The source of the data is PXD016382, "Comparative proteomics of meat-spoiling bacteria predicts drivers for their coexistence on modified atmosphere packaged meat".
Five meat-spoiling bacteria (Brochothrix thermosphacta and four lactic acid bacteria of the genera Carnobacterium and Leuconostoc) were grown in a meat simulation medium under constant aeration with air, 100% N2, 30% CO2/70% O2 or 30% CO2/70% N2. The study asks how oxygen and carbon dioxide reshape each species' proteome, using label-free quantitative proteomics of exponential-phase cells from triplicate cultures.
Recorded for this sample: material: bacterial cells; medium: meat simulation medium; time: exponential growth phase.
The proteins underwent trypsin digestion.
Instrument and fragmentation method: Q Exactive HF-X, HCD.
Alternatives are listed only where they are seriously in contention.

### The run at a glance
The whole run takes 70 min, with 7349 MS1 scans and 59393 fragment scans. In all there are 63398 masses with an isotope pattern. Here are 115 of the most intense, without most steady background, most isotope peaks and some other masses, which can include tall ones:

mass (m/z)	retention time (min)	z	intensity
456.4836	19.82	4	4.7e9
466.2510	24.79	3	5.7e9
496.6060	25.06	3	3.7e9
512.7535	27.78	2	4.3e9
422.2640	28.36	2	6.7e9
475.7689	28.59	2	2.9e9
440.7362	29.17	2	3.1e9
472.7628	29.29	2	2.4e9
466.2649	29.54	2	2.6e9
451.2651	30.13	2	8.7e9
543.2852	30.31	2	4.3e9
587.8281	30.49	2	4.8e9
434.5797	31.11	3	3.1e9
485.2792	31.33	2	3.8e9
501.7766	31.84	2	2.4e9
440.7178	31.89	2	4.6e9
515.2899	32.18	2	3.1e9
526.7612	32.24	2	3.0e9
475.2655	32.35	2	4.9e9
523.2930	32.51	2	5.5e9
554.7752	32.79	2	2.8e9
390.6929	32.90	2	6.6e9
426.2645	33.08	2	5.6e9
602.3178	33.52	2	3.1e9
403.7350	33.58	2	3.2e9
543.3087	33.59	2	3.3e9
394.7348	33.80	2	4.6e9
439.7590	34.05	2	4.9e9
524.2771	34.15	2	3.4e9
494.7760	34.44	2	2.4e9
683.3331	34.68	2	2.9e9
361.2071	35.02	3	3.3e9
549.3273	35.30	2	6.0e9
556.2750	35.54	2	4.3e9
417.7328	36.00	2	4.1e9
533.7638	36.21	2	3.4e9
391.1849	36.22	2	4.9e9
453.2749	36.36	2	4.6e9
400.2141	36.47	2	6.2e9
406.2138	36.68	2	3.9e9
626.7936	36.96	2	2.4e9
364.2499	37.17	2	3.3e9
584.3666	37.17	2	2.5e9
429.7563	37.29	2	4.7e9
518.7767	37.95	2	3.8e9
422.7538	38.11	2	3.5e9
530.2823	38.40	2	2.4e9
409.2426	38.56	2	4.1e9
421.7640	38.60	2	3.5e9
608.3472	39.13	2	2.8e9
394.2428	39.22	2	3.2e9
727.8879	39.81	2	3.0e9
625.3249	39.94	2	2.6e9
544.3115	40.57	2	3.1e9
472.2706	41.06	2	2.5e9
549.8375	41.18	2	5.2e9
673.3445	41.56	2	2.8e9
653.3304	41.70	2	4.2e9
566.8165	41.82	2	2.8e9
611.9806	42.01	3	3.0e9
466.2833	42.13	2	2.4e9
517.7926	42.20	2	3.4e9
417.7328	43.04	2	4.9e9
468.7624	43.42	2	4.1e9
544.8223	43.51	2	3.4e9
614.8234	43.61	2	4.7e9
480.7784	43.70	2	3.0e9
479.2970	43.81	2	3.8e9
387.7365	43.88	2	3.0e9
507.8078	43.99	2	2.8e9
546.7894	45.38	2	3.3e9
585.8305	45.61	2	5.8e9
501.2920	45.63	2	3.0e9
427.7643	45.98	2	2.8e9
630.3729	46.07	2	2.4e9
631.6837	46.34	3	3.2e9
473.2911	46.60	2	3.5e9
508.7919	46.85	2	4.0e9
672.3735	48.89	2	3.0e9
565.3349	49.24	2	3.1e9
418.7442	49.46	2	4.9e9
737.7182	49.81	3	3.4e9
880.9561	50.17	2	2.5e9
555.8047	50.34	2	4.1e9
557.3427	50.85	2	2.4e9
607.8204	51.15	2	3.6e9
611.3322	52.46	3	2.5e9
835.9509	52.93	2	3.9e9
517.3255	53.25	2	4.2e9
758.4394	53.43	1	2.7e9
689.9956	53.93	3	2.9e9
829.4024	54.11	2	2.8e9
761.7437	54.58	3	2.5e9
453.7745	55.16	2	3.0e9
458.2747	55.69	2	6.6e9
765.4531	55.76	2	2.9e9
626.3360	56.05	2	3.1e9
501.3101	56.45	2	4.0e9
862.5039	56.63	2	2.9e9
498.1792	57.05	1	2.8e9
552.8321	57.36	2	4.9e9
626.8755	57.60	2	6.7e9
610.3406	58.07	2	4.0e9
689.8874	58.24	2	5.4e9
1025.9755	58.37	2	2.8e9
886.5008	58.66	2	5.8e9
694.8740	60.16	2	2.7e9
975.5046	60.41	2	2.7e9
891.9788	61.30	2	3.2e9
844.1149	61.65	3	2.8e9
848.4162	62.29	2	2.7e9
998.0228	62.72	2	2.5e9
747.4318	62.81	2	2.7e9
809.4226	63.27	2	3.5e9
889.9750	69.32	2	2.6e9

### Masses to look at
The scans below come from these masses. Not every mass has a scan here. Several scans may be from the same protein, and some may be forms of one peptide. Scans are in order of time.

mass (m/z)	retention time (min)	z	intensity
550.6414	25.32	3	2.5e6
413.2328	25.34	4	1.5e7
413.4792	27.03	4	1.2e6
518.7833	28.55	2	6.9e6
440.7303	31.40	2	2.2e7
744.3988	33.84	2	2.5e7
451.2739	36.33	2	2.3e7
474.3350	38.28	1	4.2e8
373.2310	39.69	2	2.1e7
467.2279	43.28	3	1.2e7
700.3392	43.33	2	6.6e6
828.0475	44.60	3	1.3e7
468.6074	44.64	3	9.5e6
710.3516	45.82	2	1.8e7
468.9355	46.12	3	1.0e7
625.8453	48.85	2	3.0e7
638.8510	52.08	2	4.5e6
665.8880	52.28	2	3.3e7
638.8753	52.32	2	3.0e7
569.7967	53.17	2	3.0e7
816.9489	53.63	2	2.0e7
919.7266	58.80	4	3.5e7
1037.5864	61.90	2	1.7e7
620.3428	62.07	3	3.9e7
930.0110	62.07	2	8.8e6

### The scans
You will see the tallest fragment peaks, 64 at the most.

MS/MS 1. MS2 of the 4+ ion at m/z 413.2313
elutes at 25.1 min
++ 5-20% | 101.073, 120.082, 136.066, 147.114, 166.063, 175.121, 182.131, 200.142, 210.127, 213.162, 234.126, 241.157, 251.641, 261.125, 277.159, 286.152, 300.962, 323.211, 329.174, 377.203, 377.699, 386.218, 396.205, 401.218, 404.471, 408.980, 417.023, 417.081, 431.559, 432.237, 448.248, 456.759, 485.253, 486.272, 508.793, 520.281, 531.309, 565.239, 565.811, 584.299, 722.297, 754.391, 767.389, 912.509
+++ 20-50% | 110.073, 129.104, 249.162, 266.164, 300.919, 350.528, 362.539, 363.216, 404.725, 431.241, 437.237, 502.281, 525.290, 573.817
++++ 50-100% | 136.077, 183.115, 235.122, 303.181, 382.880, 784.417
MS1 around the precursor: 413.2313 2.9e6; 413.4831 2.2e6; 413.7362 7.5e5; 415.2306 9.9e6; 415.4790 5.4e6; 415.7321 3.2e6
Fragment matches:
| m/z | ion |
|---|---|
| 175.121 | y1 |
| 303.181 | y2 |
| 431.241 | y3 |
| 502.281 | y4 |
| 251.641 | y4++ |
| 784.417 | y7 |
| 912.509 | y8 |
| 456.759 | y8++ |
| 525.290 | y9++ |
| 350.528 | y9+++ |
| 573.817 | y10++ |
| 382.880 | y10+++ |
| 437.237 | y11+++ |
| 286.152 | y2-NH3 |
| 485.253 | y4-NH3 |
| 767.389 | y7-NH3 |
| 448.248 | y8-NH3++ |
| 210.127 | b2-H2O |
| 323.211 | b3-H2O |
| 486.272 | b4-H2O |
| 508.793 | b9-H2O++ |
| 565.811 | b10-H2O++ |
| 101.073 | a1 |
| 200.142 | a2 |
| 408.980 | p-NH3++++ |
| 213.162 | int VI |
| 235.122 | int PH |
| 249.162 | int IY-CO |
| 261.125 | int YP |
| 266.164 | int HK |
| 277.159 | int IY |
| 363.216 | int PHK |
| 531.309 | int PHKPA |
| 110.073 | immonium H |
| 136.077 | immonium Y |
Assignment: QVIYPHKPANAQQR 99%
Source protein: RNA-binding transcriptional accessory protein (C122C_1208, A0A9Q3SXN7)

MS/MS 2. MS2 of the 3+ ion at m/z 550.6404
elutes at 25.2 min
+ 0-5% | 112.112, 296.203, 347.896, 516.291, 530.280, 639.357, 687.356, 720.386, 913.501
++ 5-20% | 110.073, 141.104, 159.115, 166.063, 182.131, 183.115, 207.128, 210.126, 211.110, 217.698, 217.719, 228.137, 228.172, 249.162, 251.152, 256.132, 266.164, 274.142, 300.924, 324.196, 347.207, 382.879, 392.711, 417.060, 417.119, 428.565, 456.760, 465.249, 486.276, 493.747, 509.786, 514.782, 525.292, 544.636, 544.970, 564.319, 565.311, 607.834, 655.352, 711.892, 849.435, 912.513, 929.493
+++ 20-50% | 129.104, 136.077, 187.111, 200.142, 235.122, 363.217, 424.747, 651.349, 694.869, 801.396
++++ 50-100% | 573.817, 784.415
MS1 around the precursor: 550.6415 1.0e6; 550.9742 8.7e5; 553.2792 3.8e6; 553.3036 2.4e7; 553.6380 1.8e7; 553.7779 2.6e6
The same neutral mass as scan 1, in a different charge state and at about the same time. Shared peaks include that scan's y7, y8, y8++, y9++ and y10++.
Fragment matches:
| m/z | ion |
|---|---|
| 687.356 | y6 |
| 784.415 | y7 |
| 392.711 | y7++ |
| 912.513 | y8 |
| 456.760 | y8++ |
| 525.292 | y9++ |
| 573.817 | y10++ |
| 655.352 | y11++ |
| 711.892 | y12++ |
| 228.137 | b2 |
| 210.126 | b2-H2O |
| 211.110 | b2-NH3 |
| 324.196 | b3-NH3 |
| 486.276 | b4-H2O |
| 720.386 | b6-H2O |
| 424.747 | b7-H2O++ |
| 200.142 | a2 |
| 544.636 | p-H2O+++ |
| 544.970 | p-NH3+++ |
| 207.128 | int PH-CO |
| 235.122 | int PH |
| 266.164 | int HK |
| 363.217 | int PHK |
| 110.073 | immonium H |
| 136.077 | immonium Y |
Assignment: QVIYPHKPANAQQR 99%
Source protein: RNA-binding transcriptional accessory protein (C122C_1208, A0A9Q3SXN7)

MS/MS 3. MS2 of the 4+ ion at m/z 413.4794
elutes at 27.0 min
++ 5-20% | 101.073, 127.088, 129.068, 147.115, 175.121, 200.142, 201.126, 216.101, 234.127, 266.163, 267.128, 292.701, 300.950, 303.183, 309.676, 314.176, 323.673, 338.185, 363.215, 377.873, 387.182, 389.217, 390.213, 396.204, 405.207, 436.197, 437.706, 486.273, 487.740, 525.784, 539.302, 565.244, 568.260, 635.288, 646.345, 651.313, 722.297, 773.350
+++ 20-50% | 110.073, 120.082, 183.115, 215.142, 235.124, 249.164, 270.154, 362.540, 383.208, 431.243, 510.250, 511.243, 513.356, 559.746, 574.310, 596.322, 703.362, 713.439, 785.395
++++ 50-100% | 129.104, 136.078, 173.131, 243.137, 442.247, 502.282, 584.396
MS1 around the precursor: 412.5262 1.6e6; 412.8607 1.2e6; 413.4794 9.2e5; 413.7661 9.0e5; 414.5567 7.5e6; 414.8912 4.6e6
Relative to scan 2, the neutral mass is about 0.99 Da heavier. Moved by the same mass, divided by the ion's charge: that scan's y7 to 785.395, y9++ to 525.784, y10++ to 574.310.
Fragment matches:
| m/z | ion |
|---|---|
| 175.121 | y1 |
| 303.183 | y2 |
| 431.243 | y3 |
| 502.282 | y4 |
| 785.395 | y7 |
| 525.784 | y9++ |
| 574.310 | y10++ |
| 383.208 | y10+++ |
| 486.273 | b4-H2O |
| 101.073 | a1 |
| 200.142 | a2 |
| 110.073 | immonium H |
| 136.078 | immonium Y |
Assignment: QVIYPHKPAN[Deamidated]AQQR 95%
Source protein: RNA-binding transcriptional accessory protein (C122C_1208, A0A9Q3SXN7)

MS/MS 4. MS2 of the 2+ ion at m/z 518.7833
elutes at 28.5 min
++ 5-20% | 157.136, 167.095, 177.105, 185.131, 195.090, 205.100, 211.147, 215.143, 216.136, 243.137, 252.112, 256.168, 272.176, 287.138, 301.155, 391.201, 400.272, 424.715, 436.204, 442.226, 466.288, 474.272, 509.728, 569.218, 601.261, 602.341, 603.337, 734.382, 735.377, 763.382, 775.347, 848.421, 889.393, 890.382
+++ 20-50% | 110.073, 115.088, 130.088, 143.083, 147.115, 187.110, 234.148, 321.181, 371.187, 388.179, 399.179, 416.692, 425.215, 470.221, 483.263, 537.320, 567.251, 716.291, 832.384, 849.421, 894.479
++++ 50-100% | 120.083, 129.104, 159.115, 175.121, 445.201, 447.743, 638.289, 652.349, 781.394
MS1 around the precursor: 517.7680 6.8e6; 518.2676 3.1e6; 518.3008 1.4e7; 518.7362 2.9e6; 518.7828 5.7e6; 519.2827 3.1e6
Fragment matches:
| m/z | ion |
|---|---|
| 175.121 | y1 |
| 466.288 | y3 |
| 537.320 | y4 |
| 652.349 | y5 |
| 781.394 | y6 |
| 391.201 | y6++ |
| 894.479 | y7 |
| 447.743 | y7++ |
| 483.263 | y8++ |
| 143.083 | b2 |
| 256.168 | b3 |
| 763.382 | y6-H2O |
| 115.088 | a2 |
Assignment: AAIEDAYKR 99%
Source protein: RNA-binding transcriptional accessory protein (C122C_1208, A0A9Q3SXN7)

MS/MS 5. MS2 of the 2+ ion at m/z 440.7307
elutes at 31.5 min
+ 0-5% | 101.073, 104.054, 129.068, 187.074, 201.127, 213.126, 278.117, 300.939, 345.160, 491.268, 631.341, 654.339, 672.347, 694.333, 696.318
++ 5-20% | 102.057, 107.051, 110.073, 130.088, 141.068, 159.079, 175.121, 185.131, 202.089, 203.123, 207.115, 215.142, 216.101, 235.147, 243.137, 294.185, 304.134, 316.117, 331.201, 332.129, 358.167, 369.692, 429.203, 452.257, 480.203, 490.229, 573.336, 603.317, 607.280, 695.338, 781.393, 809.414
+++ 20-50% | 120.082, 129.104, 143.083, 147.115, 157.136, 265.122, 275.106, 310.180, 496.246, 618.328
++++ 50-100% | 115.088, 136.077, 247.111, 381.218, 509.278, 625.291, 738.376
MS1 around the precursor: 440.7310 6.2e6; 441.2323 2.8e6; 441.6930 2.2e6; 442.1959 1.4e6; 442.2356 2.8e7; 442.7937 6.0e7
Relative to scan 4, the neutral mass is about 156.11 Da lighter. Shared peaks include that scan's b2. Shifted by that mass: scan 4's y3 to 310.180 (y2 here), y4 to 381.218 (y3 here), y5 to 496.246 (y4 here), y6 to 625.291 (y5 here), y7 to 738.376 (y6 here).
Fragment matches:
| m/z | ion |
|---|---|
| 147.115 | y1 |
| 310.180 | y2 |
| 381.218 | y3 |
| 496.246 | y4 |
| 625.291 | y5 |
| 738.376 | y6 |
| 369.692 | y6++ |
| 809.414 | y7 |
| 143.083 | b2 |
| 129.104 | y1-H2O |
| 130.088 | y1-NH3 |
| 607.280 | y5-H2O |
| 115.088 | a2 |
| 157.136 | int AI-CO |
| 159.079 | int DA-CO |
| 185.131 | int AI |
| 187.074 | int DA |
| 215.142 | int IE-CO |
| 243.137 | int IE |
| 316.117 | int EDA |
| 358.167 | int IED |
| 429.203 | int AIED |
| 102.057 | immonium E |
| 136.077 | immonium Y |
Assignment: AAIEDAYK 99%
Source protein: RNA-binding transcriptional accessory protein (C122C_1208, A0A9Q3SXN7)

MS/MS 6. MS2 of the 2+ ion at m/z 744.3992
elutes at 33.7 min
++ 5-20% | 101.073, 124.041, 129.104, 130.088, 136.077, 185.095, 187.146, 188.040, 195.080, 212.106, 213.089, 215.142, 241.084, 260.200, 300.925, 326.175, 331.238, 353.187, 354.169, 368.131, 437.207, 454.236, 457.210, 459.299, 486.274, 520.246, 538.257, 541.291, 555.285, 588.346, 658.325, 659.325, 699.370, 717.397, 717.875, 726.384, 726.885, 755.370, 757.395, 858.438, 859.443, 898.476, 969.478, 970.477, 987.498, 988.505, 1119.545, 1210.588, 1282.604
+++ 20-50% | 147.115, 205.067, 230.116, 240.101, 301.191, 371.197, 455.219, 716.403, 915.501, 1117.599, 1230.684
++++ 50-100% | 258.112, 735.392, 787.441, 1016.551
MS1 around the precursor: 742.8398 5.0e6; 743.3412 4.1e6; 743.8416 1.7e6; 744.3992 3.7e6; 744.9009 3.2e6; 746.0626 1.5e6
Fragment matches:
| m/z | ion |
|---|---|
| 147.115 | y1 |
| 260.200 | y2 |
| 331.238 | y3 |
| 459.299 | y4 |
| 588.346 | y5 |
| 716.403 | y6 |
| 787.441 | y7 |
| 915.501 | y8 |
| 1016.551 | y9 |
| 1117.599 | y10 |
| 1230.684 | y11 |
| 258.112 | b2 |
| 371.197 | b3 |
| 129.104 | y1-H2O |
| 130.088 | y1-NH3 |
| 699.370 | y6-NH3 |
| 898.476 | y8-NH3 |
| 240.101 | b2-H2O |
| 241.084 | b2-NH3 |
| 353.187 | b3-H2O |
| 354.169 | b3-NH3 |
| 454.236 | b4-H2O |
| 455.219 | b4-NH3 |
| 555.285 | b5-H2O |
| 755.370 | b7-NH3 |
| 1210.588 | b11-H2O |
| 101.073 | a1 |
| 230.116 | a2 |
| 735.392 | p-H2O++ |
| 187.146 | int LT-CO |
| 215.142 | int LT |
| 457.210 | int QAQE |
Assignment: QELTTQAQEQAIK 99%
Source protein: RNA-binding transcriptional accessory protein (C122C_1208, A0A9Q3SXN7)
Another precursor seems to contribute: GM[Oxidation]YMQTVGDANPGK, 2+, precursor 742.84. Ions: b2 205.067, y3 301.191, b3 368.131, y5 486.274, y7 658.325, y8 757.395, y9 858.438

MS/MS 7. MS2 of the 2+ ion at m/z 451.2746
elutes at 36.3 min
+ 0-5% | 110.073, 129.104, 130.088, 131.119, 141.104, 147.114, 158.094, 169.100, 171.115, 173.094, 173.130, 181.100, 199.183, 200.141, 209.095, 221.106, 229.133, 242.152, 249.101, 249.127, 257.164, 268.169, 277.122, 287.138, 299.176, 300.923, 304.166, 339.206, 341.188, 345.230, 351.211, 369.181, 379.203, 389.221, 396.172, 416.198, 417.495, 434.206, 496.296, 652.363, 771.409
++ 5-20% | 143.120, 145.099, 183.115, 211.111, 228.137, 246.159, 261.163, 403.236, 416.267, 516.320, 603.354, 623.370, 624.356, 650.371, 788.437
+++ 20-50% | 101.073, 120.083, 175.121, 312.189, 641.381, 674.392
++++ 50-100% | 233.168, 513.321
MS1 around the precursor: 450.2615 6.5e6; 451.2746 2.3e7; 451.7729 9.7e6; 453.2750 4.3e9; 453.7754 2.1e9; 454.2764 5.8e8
Fragment matches:
| m/z | ion |
|---|---|
| 175.121 | y1 |
| 246.159 | y2 |
| 345.230 | y3 |
| 416.267 | y4 |
| 513.321 | y5 |
| 257.164 | y5++ |
| 641.381 | y6 |
| 261.163 | b2 |
| 389.221 | b3 |
| 158.094 | y1-NH3 |
| 229.133 | y2-NH3 |
| 496.296 | y5-NH3 |
| 624.356 | y6-NH3 |
| 233.168 | a2 |
| 141.104 | int PA-CO |
| 143.120 | int AV-CO |
| 169.100 | int PA |
| 171.115 | int AV |
| 242.152 | int IQ |
| 268.169 | int PAV |
| 339.206 | int IQP |
| 101.073 | immonium Q |
| 120.083 | immonium F |
Assignment: FIQPAVAR 99%
Source protein: RNA-binding transcriptional accessory protein (C122C_1208, A0A9Q3SXN7)
Another precursor seems to contribute: LNASLVER, 2+, precursor 451.26. Ions: b2 228.137, b3 299.176, y2 304.166, y3 403.236, y4 516.320, y5 603.354, y6 674.392, y7 788.437

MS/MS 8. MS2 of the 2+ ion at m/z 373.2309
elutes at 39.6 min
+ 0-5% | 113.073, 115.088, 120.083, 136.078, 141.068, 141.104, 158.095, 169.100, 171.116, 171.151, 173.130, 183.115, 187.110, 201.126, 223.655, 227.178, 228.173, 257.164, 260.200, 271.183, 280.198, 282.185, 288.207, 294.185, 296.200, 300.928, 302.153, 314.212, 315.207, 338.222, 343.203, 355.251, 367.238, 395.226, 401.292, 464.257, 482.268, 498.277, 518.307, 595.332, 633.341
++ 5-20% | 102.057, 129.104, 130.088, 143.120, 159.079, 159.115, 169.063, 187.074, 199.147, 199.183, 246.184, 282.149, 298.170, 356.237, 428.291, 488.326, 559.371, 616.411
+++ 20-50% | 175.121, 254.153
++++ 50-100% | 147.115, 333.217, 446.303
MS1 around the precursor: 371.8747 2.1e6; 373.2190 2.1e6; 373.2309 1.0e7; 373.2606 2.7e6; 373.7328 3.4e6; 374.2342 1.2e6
Fragment matches:
| m/z | ion |
|---|---|
| 147.115 | y1 |
| 246.184 | y2 |
| 333.217 | y3 |
| 446.303 | y4 |
| 223.655 | y4++ |
| 280.198 | y5++ |
| 616.411 | y6 |
| 187.074 | b2 |
| 129.104 | y1-H2O |
| 130.088 | y1-NH3 |
| 228.173 | y2-H2O |
| 315.207 | y3-H2O |
| 428.291 | y4-H2O |
| 169.063 | b2-H2O |
| 282.149 | b3-H2O |
| 482.268 | b5-H2O |
| 102.057 | a1 |
| 159.079 | a2 |
| 143.120 | int GI-CO |
| 159.115 | int SV-CO |
| 169.100 | int SV-H2O |
| 171.116 | int GI |
| 173.130 | int LS-CO |
| 183.115 | int LS-H2O |
| 187.110 | int SV |
| 199.183 | int IL-CO |
| 201.126 | int LS |
| 227.178 | int IL |
| 296.200 | int ILS-H2O |
| 314.212 | int ILS |
Assignment: EGILSVK 99%
Source protein: RNA-binding transcriptional accessory protein (C122C_1208, A0A9Q3SXN7)

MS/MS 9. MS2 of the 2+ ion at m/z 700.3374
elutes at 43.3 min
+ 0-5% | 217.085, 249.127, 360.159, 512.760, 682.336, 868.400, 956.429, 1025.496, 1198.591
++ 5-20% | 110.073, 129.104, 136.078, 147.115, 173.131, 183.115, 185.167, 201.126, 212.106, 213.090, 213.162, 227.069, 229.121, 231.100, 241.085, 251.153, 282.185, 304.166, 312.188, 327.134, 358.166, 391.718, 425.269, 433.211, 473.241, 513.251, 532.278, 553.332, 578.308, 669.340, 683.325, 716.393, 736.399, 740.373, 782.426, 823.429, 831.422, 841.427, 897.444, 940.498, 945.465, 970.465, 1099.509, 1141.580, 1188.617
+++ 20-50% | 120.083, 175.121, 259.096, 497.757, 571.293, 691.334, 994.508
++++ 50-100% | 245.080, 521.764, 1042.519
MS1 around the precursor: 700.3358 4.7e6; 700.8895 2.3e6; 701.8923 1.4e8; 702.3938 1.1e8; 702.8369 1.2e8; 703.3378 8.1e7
Fragment matches:
| m/z | ion |
|---|---|
| 175.121 | y1 |
| 304.166 | y2 |
| 433.211 | y3 |
| 532.278 | y4 |
| 669.340 | y5 |
| 782.426 | y6 |
| 391.718 | y6++ |
| 994.508 | y8 |
| 497.757 | y8++ |
| 1141.580 | y9 |
| 571.293 | y9++ |
| 259.096 | b2 |
| 868.400 | b7 |
| 241.085 | b2-H2O |
| 231.100 | a2 |
| 691.334 | p-H2O++ |
| 358.166 | int VEE |
| 360.159 | int FPD |
| 110.073 | immonium H |
| 120.083 | immonium F |
Assignment: EEFPDLHVEER 99%
Source protein: RNA-binding transcriptional accessory protein (C122C_1208, A0A9Q3SXN7)
Another precursor seems to contribute: LVTFVTGEEHIR, 2+, precursor 700.89. Ions: b2 213.162, y3 425.269, y7 841.427, y8 940.498, y10 1188.617

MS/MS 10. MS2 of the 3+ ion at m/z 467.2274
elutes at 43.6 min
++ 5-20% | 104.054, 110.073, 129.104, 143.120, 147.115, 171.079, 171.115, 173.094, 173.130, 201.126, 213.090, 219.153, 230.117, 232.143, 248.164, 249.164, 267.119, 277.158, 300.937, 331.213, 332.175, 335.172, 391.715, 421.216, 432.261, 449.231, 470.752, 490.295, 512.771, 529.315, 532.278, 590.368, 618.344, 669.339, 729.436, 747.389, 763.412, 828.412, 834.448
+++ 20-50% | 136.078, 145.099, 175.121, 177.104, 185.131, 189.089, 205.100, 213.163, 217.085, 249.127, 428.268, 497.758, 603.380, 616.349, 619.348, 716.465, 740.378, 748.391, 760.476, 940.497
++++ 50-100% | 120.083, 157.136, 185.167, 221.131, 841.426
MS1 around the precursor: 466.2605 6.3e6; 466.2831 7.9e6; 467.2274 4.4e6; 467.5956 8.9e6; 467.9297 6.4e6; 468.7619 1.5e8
The same neutral mass as scan 9, at another charge and at about the same time. Shared peaks include that scan's y1, y4, y5, y6++ and y8++.
Fragment matches:
| m/z | ion |
|---|---|
| 175.121 | y1 |
| 532.278 | y4 |
| 669.339 | y5 |
| 335.172 | y5++ |
| 391.715 | y6++ |
| 449.231 | y7++ |
| 497.758 | y8++ |
| 332.175 | y8+++ |
| 110.073 | immonium H |
| 120.083 | immonium F |
Assignment: EEFPDLHVEER 99%
Source protein: RNA-binding transcriptional accessory protein (C122C_1208, A0A9Q3SXN7)
Another precursor seems to contribute: GFLSTPVGR, 2+, precursor 467.27. Ions: b2 205.100, y2 232.143, y3 331.213, y4 428.268, y5 529.315, y6 616.349, y7 729.436

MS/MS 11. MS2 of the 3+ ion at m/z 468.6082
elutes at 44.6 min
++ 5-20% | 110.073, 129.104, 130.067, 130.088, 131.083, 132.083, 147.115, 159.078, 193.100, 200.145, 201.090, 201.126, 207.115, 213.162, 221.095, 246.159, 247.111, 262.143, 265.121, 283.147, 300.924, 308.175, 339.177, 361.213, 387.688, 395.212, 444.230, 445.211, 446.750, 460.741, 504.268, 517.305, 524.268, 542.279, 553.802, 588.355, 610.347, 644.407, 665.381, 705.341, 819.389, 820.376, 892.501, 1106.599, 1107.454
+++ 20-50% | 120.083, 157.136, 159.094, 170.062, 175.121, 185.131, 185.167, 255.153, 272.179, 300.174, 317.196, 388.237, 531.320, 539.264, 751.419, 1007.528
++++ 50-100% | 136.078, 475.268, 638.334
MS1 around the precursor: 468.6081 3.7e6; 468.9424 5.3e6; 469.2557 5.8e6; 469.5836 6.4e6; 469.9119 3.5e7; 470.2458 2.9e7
Fragment matches:
| m/z | ion |
|---|---|
| 147.115 | y1 |
| 892.501 | y8 |
| 446.750 | y8++ |
| 1007.528 | y9 |
| 504.268 | y9++ |
| 1106.599 | y10 |
| 553.802 | y10++ |
| 610.347 | y11++ |
| 185.131 | b2 |
| 129.104 | y1-H2O |
| 130.088 | y1-NH3 |
| 157.136 | a2 |
| 120.083 | immonium F |
Assignment: LAIVDGNGEFLKK 99%
Source protein: RNA-binding transcriptional accessory protein (C122C_1208, A0A9Q3SXN7)
Another precursor seems to contribute: GIHSFYNLSAAAR, 3+, precursor 469.58. Ions: y1 175.121, y2 246.159, b3 308.175, y3 317.196, y4 388.237, b4 395.212, y5 475.268, b5 542.279, y6 588.355, b6 705.341, b7 819.389

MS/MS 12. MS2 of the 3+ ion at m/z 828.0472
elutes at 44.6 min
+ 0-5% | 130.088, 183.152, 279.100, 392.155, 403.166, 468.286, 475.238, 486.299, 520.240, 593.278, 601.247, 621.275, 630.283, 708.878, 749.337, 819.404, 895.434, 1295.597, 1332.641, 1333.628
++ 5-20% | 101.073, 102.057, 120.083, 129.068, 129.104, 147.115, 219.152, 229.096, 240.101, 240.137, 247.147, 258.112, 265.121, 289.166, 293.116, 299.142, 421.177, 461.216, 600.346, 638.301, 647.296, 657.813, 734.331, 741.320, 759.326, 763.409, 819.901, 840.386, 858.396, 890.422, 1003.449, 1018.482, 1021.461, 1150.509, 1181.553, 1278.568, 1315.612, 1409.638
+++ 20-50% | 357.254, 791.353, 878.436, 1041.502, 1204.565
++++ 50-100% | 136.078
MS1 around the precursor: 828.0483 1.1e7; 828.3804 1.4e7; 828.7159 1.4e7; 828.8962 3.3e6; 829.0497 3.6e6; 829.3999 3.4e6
Fragment matches:
| m/z | ion |
|---|---|
| 147.115 | y1 |
| 357.254 | y3 |
| 486.299 | y4 |
| 600.346 | y5 |
| 763.409 | y6 |
| 878.436 | y7 |
| 1041.502 | y8 |
| 1204.565 | y9 |
| 630.283 | b5 |
| 759.326 | b6 |
| 858.396 | b7 |
| 1021.461 | b8 |
| 1150.509 | b9 |
| 1278.568 | b10 |
| 129.104 | y1-H2O |
| 130.088 | y1-NH3 |
| 468.286 | y4-H2O |
| 1315.612 | y10-NH3 |
| 657.813 | y10-H2O++ |
| 240.137 | b2-H2O |
| 741.320 | b6-H2O |
| 840.386 | b7-H2O |
| 1003.449 | b8-H2O |
| 102.057 | a1 |
| 240.101 | int EQ-H2O |
| 258.112 | int EQ |
| 265.121 | int YE-CO |
| 279.100 | int YD |
| 293.116 | int YE |
| 403.166 | int YEQ-H2O |
| 421.177 | int YEQ |
| 101.073 | immonium Q |
| 136.078 | immonium Y |
Assignment: EKDEQEVYEQYYDYNEPIK 99%
Source protein: RNA-binding transcriptional accessory protein (C122C_1208, A0A9Q3SXN7)

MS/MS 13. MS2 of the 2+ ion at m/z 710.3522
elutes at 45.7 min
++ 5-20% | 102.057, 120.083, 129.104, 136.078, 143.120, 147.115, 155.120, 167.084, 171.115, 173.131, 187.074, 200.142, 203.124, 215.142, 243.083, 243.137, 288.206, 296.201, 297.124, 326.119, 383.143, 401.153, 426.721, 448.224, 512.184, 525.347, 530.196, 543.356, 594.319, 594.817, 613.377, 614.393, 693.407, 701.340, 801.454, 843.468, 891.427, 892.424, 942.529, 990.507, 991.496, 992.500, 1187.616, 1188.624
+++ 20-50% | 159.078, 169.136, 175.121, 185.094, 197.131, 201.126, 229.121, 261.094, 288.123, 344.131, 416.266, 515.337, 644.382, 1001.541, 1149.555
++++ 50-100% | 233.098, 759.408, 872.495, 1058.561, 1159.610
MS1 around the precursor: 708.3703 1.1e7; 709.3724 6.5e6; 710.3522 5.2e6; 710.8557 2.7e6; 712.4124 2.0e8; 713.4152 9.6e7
Fragment matches:
| m/z | ion |
|---|---|
| 175.121 | y1 |
| 288.206 | y2 |
| 416.266 | y3 |
| 515.337 | y4 |
| 644.382 | y5 |
| 759.408 | y6 |
| 872.495 | y7 |
| 1001.541 | y8 |
| 1058.561 | y9 |
| 1159.610 | y10 |
| 261.094 | b2 |
| 243.083 | b2-H2O |
| 344.131 | b3-H2O |
| 401.153 | b4-H2O |
| 530.196 | b5-H2O |
| 102.057 | a1 |
| 233.098 | a2 |
| 701.340 | p-H2O++ |
| 159.078 | int TG |
| 187.074 | int GE |
| 201.126 | int LD-CO |
| 215.142 | int EL-CO |
| 229.121 | int LD |
| 243.137 | int EL |
| 288.123 | int TGE |
Assignment: EMTGELDEVQIR 99%
Source protein: RNA-binding transcriptional accessory protein (C122C_1208, A0A9Q3SXN7)

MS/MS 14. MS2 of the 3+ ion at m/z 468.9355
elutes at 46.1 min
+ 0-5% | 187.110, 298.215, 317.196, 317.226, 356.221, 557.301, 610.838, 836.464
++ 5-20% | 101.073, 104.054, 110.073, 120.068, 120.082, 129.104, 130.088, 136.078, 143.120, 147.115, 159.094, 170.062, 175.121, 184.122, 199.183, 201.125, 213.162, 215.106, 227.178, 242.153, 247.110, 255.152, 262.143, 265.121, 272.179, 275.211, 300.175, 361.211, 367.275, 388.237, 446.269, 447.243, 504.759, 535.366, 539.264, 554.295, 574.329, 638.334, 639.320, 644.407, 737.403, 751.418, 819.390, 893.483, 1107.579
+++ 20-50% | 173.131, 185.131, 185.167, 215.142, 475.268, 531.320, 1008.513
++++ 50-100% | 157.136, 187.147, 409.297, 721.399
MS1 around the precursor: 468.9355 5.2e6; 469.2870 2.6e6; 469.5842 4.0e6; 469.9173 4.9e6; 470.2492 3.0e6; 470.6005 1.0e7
Against scan 11, this peptide measures about 0.98 Da heavier. The peaks in common include that scan's b2 and y1. Moved by the same mass, divided by the ion's charge: that scan's y8 to 893.483, y8++ to 447.243, y9 to 1008.513, y9++ to 504.759, y10 to 1107.579.
Fragment matches:
| m/z | ion |
|---|---|
| 147.115 | y1 |
| 275.211 | y2 |
| 535.366 | y4 |
| 836.464 | y7 |
| 893.483 | y8 |
| 447.243 | y8++ |
| 1008.513 | y9 |
| 504.759 | y9++ |
| 1107.579 | y10 |
| 554.295 | y10++ |
| 610.838 | y11++ |
| 185.131 | b2 |
| 298.215 | b3 |
| 129.104 | y1-H2O |
| 130.088 | y1-NH3 |
| 157.136 | a2 |
| 120.082 | immonium F |
Assignment: LAIVDGN[Deamidated]GEFLKK 95%
Source protein: RNA-binding transcriptional accessory protein (C122C_1208, A0A9Q3SXN7)

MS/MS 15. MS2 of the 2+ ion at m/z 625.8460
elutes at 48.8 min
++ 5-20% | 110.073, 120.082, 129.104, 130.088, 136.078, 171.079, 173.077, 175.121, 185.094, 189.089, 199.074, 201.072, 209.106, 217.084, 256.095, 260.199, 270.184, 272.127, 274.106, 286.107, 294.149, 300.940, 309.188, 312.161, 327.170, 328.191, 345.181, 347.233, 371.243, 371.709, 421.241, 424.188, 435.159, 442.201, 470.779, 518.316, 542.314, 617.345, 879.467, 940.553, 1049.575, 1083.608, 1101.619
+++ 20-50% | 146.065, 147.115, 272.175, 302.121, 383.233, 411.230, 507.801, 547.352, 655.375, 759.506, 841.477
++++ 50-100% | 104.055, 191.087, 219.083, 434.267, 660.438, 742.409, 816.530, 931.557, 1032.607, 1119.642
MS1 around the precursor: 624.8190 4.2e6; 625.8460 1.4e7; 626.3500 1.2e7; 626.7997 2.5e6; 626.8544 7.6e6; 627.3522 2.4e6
Fragment matches:
| m/z | ion |
|---|---|
| 147.115 | y1 |
| 260.199 | y2 |
| 347.233 | y3 |
| 434.267 | y4 |
| 547.352 | y5 |
| 660.438 | y6 |
| 759.506 | y7 |
| 816.530 | y8 |
| 931.557 | y9 |
| 1032.607 | y10 |
| 1119.642 | y11 |
| 219.083 | b2 |
| 435.159 | b4 |
| 129.104 | y1-H2O |
| 130.088 | y1-NH3 |
| 507.801 | y10-H2O++ |
| 1101.619 | y11-H2O |
| 201.072 | b2-H2O |
| 302.121 | b3-H2O |
| 191.087 | a2 |
| 171.079 | int ST-H2O |
| 189.089 | int ST |
| 199.074 | int TD-H2O |
| 217.084 | int TD |
| 256.095 | int TDG-H2O |
| 270.184 | int GVL |
| 272.127 | int DGV |
| 274.106 | int TDG |
| 104.055 | immonium M |
Assignment: MSTDGVLISSIK 99%
Source protein: RNA-binding transcriptional accessory protein (C122C_1208, A0A9Q3SXN7)

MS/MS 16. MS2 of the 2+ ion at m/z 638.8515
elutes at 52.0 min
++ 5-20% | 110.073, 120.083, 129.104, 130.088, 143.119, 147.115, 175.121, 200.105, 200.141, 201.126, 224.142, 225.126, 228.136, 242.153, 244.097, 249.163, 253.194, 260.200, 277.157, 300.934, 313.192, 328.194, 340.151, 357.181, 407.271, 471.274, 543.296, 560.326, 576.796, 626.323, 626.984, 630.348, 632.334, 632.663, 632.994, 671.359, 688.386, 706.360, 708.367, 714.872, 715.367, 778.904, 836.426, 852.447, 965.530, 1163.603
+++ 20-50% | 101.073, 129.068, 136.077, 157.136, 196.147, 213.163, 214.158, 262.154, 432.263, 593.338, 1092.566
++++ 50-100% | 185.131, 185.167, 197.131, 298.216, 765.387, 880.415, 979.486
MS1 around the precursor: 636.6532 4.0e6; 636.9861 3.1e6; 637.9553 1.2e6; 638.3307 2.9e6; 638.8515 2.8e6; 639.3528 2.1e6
Against scan 14, this peptide measures about 128.10 Da lighter. The peaks in common include scan 14's b2, b3 and y1. Moved by the same mass: that scan's y4 to 407.271 (y3 here), y7 to 708.367 (y6 here), y8 to 765.387 (y7 here), y9 to 880.415 (y8 here), y10 to 979.486 (y9 here).
Fragment matches:
| m/z | ion |
|---|---|
| 147.115 | y1 |
| 260.200 | y2 |
| 407.271 | y3 |
| 593.338 | y5 |
| 708.367 | y6 |
| 765.387 | y7 |
| 880.415 | y8 |
| 979.486 | y9 |
| 1092.566 | y10 |
| 1163.603 | y11 |
| 185.131 | b2 |
| 298.216 | b3 |
| 129.104 | y1-H2O |
| 130.088 | y1-NH3 |
| 157.136 | a2 |
| 185.167 | int IV-CO |
| 213.163 | int IV |
| 120.083 | immonium F |
Assignment: LAIVDGN[Deamidated]GEFLK 99%
Source protein: RNA-binding transcriptional accessory protein (C122C_1208, A0A9Q3SXN7)

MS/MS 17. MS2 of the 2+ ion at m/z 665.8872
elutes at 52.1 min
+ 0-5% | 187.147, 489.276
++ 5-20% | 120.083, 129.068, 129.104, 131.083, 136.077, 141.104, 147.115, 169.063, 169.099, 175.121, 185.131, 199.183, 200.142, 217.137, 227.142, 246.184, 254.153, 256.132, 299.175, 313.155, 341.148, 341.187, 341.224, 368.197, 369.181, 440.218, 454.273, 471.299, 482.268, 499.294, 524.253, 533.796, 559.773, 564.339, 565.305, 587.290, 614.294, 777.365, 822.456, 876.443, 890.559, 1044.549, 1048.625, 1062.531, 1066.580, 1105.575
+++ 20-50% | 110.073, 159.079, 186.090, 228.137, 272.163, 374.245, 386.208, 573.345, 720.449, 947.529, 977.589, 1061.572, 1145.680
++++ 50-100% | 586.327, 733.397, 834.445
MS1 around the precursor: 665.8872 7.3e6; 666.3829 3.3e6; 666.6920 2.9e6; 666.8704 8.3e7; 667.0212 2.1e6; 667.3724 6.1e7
Fragment matches:
| m/z | ion |
|---|---|
| 175.121 | y1 |
| 720.449 | y6 |
| 890.559 | y8 |
| 977.589 | y9 |
| 1048.625 | y10 |
| 1145.680 | y11 |
| 573.345 | y11++ |
| 186.090 | b2 |
| 564.339 | y11-H2O++ |
| 169.063 | b2-NH3 |
| 136.077 | immonium Y |
Assignment: GQPASGLGYVILR 99%
Source protein: RNA-binding transcriptional accessory protein (C122C_1208, A0A9Q3SXN7)

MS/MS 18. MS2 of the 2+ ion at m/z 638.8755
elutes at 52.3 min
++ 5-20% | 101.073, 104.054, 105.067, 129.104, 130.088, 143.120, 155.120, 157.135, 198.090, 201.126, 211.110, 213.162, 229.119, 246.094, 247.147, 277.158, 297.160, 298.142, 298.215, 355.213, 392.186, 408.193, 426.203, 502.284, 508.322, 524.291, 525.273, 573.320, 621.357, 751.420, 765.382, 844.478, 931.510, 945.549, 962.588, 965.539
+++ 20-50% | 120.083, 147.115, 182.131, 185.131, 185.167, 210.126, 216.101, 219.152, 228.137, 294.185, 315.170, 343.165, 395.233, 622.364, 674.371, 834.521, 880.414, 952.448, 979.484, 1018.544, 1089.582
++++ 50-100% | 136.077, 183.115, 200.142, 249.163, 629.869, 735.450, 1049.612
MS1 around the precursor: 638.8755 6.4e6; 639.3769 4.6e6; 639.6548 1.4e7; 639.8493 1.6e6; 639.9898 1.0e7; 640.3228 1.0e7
Fragment matches:
| m/z | ion |
|---|---|
| 147.115 | y1 |
| 294.185 | y2 |
| 395.233 | y3 |
| 508.322 | y4 |
| 622.364 | y5 |
| 735.450 | y6 |
| 834.521 | y7 |
| 962.588 | y8 |
| 1049.612 | y9 |
| 228.137 | b2 |
| 315.170 | b3 |
| 129.104 | y1-H2O |
| 130.088 | y1-NH3 |
| 277.158 | y2-NH3 |
| 945.549 | y8-NH3 |
| 210.126 | b2-H2O |
| 211.110 | b2-NH3 |
| 297.160 | b3-H2O |
| 298.142 | b3-NH3 |
| 426.203 | b4-NH3 |
| 524.291 | b5-H2O |
| 525.273 | b5-NH3 |
| 751.420 | b7-H2O |
| 101.073 | a1 |
| 200.142 | a2 |
| 629.869 | p-H2O++ |
| 185.167 | int VL-CO |
| 198.090 | int SQ-H2O |
| 213.162 | int VL |
| 216.101 | int SQ |
| 120.083 | immonium F |
Assignment: QVSQVLNITFK 99%
Source protein: RNA-binding transcriptional accessory protein (C122C_1208, A0A9Q3SXN7)

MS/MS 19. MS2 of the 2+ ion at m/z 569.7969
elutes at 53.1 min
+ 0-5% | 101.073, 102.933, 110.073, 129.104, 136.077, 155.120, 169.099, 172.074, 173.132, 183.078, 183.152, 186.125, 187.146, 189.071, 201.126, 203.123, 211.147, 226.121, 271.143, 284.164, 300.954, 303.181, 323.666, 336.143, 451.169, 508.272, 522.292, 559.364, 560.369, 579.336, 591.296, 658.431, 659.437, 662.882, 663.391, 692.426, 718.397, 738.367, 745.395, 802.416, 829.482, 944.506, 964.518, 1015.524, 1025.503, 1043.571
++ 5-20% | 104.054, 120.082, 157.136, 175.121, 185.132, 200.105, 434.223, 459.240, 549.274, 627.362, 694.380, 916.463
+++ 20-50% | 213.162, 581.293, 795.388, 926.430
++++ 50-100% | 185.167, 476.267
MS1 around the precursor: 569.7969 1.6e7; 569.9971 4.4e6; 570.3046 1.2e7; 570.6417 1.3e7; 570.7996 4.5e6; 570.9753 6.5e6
Fragment matches:
| m/z | ion |
|---|---|
| 175.121 | y1 |
| 476.267 | y4 |
| 591.296 | y5 |
| 738.367 | y6 |
| 795.388 | y7 |
| 926.430 | y8 |
| 1025.503 | y9 |
| 213.162 | b2 |
| 459.240 | y4-NH3 |
| 185.167 | a2 |
| 189.071 | int MG |
| 336.143 | int MGF |
| 451.169 | int MGFD |
| 104.054 | immonium M |
| 120.082 | immonium F |
Assignment: IVMGFDPGFR 99%
Source protein: RNA-binding transcriptional accessory protein (C122C_1208, A0A9Q3SXN7)
Another precursor seems to contribute: KTGDFPVGNVIFMQR, 3+, precursor 570.31. Ions: y2 303.181, y3 434.223, b5 549.274, y4 581.293, y5 694.380, b7 745.395, b8 802.416, b9 916.463, y8 964.518

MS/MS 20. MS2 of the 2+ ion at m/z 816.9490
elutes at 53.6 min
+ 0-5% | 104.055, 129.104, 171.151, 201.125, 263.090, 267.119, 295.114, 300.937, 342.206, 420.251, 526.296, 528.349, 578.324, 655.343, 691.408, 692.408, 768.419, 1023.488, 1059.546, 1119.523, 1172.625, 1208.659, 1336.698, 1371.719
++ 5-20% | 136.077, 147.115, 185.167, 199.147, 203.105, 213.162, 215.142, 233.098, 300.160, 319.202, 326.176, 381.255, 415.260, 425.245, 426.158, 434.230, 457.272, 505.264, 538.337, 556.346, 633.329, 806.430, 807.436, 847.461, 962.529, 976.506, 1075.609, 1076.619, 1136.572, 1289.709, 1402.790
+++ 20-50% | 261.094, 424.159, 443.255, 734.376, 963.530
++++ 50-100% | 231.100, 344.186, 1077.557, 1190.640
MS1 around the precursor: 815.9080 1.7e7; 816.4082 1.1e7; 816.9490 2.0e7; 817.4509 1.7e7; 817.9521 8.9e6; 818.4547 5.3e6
Fragment matches:
| m/z | ion |
|---|---|
| 147.115 | y1 |
| 319.202 | y3 |
| 434.230 | y4 |
| 505.264 | y5 |
| 633.329 | y6 |
| 734.376 | y7 |
| 847.461 | y8 |
| 976.506 | y9 |
| 1077.557 | y10 |
| 1190.640 | y11 |
| 1289.709 | y12 |
| 1402.790 | y13 |
| 231.100 | b2 |
| 344.186 | b3 |
| 443.255 | b4 |
| 556.346 | b5 |
| 129.104 | y1-H2O |
| 201.125 | y2-NH3 |
| 1059.546 | y10-H2O |
| 1172.625 | y11-H2O |
| 326.176 | b3-H2O |
| 425.245 | b4-H2O |
| 768.419 | b7-H2O |
| 203.105 | a2 |
| 415.260 | a4 |
| 528.349 | a5 |
| 185.167 | int LV-CO |
| 213.162 | int LV |
| 215.142 | int IT |
| 342.206 | int ELV |
| 457.272 | int ITEL |
Assignment: TELVITELTQADTAK 99%
Source protein: RNA-binding transcriptional accessory protein (C122C_1208, A0A9Q3SXN7)
Another precursor seems to contribute: MEYMIGVDLGTTATK, 2+, precursor 815.41. Ions: b2 261.094, y4 420.251, b3 424.159, y6 578.324, y7 691.408, y8 806.430, y10 962.529, y11 1075.609

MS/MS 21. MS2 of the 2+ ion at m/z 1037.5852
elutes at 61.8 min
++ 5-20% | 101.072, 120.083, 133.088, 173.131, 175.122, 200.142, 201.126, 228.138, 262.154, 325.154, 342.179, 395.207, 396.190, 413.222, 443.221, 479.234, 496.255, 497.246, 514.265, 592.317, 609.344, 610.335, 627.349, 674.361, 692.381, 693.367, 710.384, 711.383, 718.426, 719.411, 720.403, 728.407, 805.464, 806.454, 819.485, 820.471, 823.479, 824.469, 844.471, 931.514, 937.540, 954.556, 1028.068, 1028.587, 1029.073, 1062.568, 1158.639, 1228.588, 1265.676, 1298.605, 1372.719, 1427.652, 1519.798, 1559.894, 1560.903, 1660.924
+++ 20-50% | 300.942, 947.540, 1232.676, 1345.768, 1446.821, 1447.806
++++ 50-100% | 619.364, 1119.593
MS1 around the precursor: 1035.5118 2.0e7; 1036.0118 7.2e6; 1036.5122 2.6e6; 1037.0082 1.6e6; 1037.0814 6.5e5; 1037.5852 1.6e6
Fragment matches:
| m/z | ion |
|---|---|
| 175.122 | y1 |
| 262.154 | y2 |
| 619.364 | y5 |
| 718.426 | y6 |
| 819.485 | y7 |
| 947.540 | y9 |
| 1062.568 | y10 |
| 1119.593 | y11 |
| 1232.676 | y12 |
| 1345.768 | y13 |
| 1446.821 | y14 |
| 1559.894 | y15 |
| 1660.924 | y16 |
| 228.138 | b2 |
| 342.179 | b3 |
| 413.222 | b4 |
| 514.265 | b5 |
| 627.349 | b6 |
| 728.407 | b7 |
| 954.556 | b9 |
| 325.154 | b3-NH3 |
| 395.207 | b4-H2O |
| 396.190 | b4-NH3 |
| 496.255 | b5-H2O |
| 497.246 | b5-NH3 |
| 609.344 | b6-H2O |
| 610.335 | b6-NH3 |
| 710.384 | b7-H2O |
| 711.383 | b7-NH3 |
| 823.479 | b8-H2O |
| 824.469 | b8-NH3 |
| 937.540 | b9-NH3 |
| 101.072 | a1 |
| 200.142 | a2 |
| 1028.068 | p-H2O++ |
| 1028.587 | p-NH3++ |
| 173.131 | int TV-CO |
| 201.126 | int TV |
| 120.083 | immonium F |
| 1560.903 | y15 isotope |
Assignment: QVNATLTLLGDGATVPFISR picked at isotope +1 99%
Source protein: RNA-binding transcriptional accessory protein (C122C_1208, A0A9Q3SXN7)

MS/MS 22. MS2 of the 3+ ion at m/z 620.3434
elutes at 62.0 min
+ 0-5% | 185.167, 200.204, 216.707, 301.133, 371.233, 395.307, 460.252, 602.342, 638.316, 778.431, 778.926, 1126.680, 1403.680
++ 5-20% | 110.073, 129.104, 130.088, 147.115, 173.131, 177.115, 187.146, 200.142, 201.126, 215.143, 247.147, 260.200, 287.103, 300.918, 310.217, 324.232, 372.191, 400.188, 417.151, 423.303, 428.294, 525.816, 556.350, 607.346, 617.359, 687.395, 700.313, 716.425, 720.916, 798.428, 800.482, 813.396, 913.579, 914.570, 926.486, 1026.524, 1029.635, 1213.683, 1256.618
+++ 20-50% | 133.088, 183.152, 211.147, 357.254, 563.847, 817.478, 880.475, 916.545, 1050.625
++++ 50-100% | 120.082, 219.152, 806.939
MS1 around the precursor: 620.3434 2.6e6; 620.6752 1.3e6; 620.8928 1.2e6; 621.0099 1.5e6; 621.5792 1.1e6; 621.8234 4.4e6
Fragment matches:
| m/z | ion |
|---|---|
| 147.115 | y1 |
| 260.200 | y2 |
| 357.254 | y3 |
| 428.294 | y4 |
| 556.350 | y5 |
| 687.395 | y6 |
| 800.482 | y7 |
| 1050.625 | y9 |
| 525.816 | y9++ |
| 1213.683 | y10 |
| 607.346 | y10++ |
| 720.916 | y12++ |
| 778.431 | y13++ |
| 806.939 | y14++ |
| 880.475 | y15++ |
| 247.147 | b2 |
| 129.104 | y1-H2O |
| 130.088 | y1-NH3 |
| 798.428 | y14-NH3++ |
| 219.152 | a2 |
| 287.103 | int GDN |
| 301.133 | int YH |
| 400.188 | int GDNL |
| 110.073 | immonium H |
| 120.082 | immonium F |
| 778.926 | y13++ isotope |
Assignment: VFGDNLYHLLMQAPLK 99%
Source protein: RNA-binding transcriptional accessory protein (C122C_1208, A0A9Q3SXN7)
Another precursor seems to contribute: LPIVTVLDELK, 2+, precursor 620.39. Ions: b2 211.147, b3 324.232, b4 423.303, y5 617.359, y6 716.425, y7 817.478, y8 916.545, y9 1029.635, y10 1126.680

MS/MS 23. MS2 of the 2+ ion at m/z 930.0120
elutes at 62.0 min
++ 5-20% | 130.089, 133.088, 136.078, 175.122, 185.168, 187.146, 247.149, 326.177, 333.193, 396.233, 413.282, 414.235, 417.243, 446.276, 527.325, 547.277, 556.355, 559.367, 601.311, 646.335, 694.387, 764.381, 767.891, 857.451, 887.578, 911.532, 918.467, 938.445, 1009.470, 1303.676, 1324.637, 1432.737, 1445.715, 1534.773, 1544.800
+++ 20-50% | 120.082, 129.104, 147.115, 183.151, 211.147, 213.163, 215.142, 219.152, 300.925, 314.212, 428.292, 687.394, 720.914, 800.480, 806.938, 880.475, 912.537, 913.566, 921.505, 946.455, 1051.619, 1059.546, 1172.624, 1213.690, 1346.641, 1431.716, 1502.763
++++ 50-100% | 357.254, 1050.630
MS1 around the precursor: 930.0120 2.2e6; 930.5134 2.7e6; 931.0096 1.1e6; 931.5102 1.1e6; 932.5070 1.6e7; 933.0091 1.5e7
Same neutral mass as scan 22, at another charge and at about the same time. Shared peaks include that scan's y5, y6, y7, y9, y10, y12++, y14++ and y15++.
Fragment matches:
| m/z | ion |
|---|---|
| 147.115 | y1 |
| 357.254 | y3 |
| 428.292 | y4 |
| 556.355 | y5 |
| 687.394 | y6 |
| 800.480 | y7 |
| 913.566 | y8 |
| 1050.630 | y9 |
| 1213.690 | y10 |
| 720.914 | y12++ |
| 806.938 | y14++ |
| 880.475 | y15++ |
| 247.149 | b2 |
| 646.335 | b6 |
| 946.455 | b8 |
| 1059.546 | b9 |
| 1172.624 | b10 |
| 1303.676 | b11 |
| 1431.716 | b12 |
| 1502.763 | b13 |
| 129.104 | y1-H2O |
| 130.089 | y1-NH3 |
| 219.152 | a2 |
| 921.505 | p-NH3++ |
| 183.151 | int PL-CO |
| 211.147 | int PL |
| 120.082 | immonium F |
| 136.078 | immonium Y |
Assignment: VFGDNLYHLLMQAPLK 99%
Source protein: RNA-binding transcriptional accessory protein (C122C_1208, A0A9Q3SXN7)

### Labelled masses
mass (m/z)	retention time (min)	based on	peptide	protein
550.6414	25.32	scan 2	QVIYPHKPANAQQR	RNA-binding transcriptional accessory protein (A0A9Q3SXN7)
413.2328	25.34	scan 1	QVIYPHKPANAQQR	RNA-binding transcriptional accessory protein (A0A9Q3SXN7)
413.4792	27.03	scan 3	QVIYPHKPAN[Deamidated]AQQR	RNA-binding transcriptional accessory protein (A0A9Q3SXN7)
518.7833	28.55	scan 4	AAIEDAYKR	RNA-binding transcriptional accessory protein (A0A9Q3SXN7)
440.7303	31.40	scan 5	AAIEDAYK	RNA-binding transcriptional accessory protein (A0A9Q3SXN7)
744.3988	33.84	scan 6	QELTTQAQEQAIK	RNA-binding transcriptional accessory protein (A0A9Q3SXN7)
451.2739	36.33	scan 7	FIQPAVAR	RNA-binding transcriptional accessory protein (A0A9Q3SXN7)
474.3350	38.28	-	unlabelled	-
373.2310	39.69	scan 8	EGILSVK	RNA-binding transcriptional accessory protein (A0A9Q3SXN7)
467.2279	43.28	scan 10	EEFPDLHVEER	RNA-binding transcriptional accessory protein (A0A9Q3SXN7)
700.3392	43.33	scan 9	EEFPDLHVEER	RNA-binding transcriptional accessory protein (A0A9Q3SXN7)
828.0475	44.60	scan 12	EKDEQEVYEQYYDYNEPIK	RNA-binding transcriptional accessory protein (A0A9Q3SXN7)
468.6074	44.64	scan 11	LAIVDGNGEFLKK	RNA-binding transcriptional accessory protein (A0A9Q3SXN7)
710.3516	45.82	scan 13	EMTGELDEVQIR	RNA-binding transcriptional accessory protein (A0A9Q3SXN7)
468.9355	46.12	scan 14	LAIVDGN[Deamidated]GEFLKK	RNA-binding transcriptional accessory protein (A0A9Q3SXN7)
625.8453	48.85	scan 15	MSTDGVLISSIK	RNA-binding transcriptional accessory protein (A0A9Q3SXN7)
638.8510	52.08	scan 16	LAIVDGN[Deamidated]GEFLK	RNA-binding transcriptional accessory protein (A0A9Q3SXN7)
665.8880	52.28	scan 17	GQPASGLGYVILR	RNA-binding transcriptional accessory protein (A0A9Q3SXN7)
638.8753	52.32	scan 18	QVSQVLNITFK	RNA-binding transcriptional accessory protein (A0A9Q3SXN7)
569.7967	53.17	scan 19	IVMGFDPGFR	RNA-binding transcriptional accessory protein (A0A9Q3SXN7)
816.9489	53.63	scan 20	TELVITELTQADTAK	RNA-binding transcriptional accessory protein (A0A9Q3SXN7)
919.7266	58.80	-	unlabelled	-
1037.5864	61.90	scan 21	QVNATLTLLGDGATVPFISR picked at isotope +1	RNA-binding transcriptional accessory protein (A0A9Q3SXN7)
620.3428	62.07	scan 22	VFGDNLYHLLMQAPLK	RNA-binding transcriptional accessory protein (A0A9Q3SXN7)
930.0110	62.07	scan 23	VFGDNLYHLLMQAPLK	RNA-binding transcriptional accessory protein (A0A9Q3SXN7)

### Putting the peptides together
- Scans 1, 2, 3, 4, 5, 6, 7, 8, 9, 10, 11, 12, 13, 14, 15, 16, 17, 18, 19, 20, 21, 22 and 23: 18 peptides of RNA-binding transcriptional accessory protein (C122C_1208, A0A9Q3SXN7). These scans cover residues 2-47, 51-62, 188-199, 204-222, 240-246, 265-294, 298-326, 329-338, 343-369 and 432-442 of its 731 residues.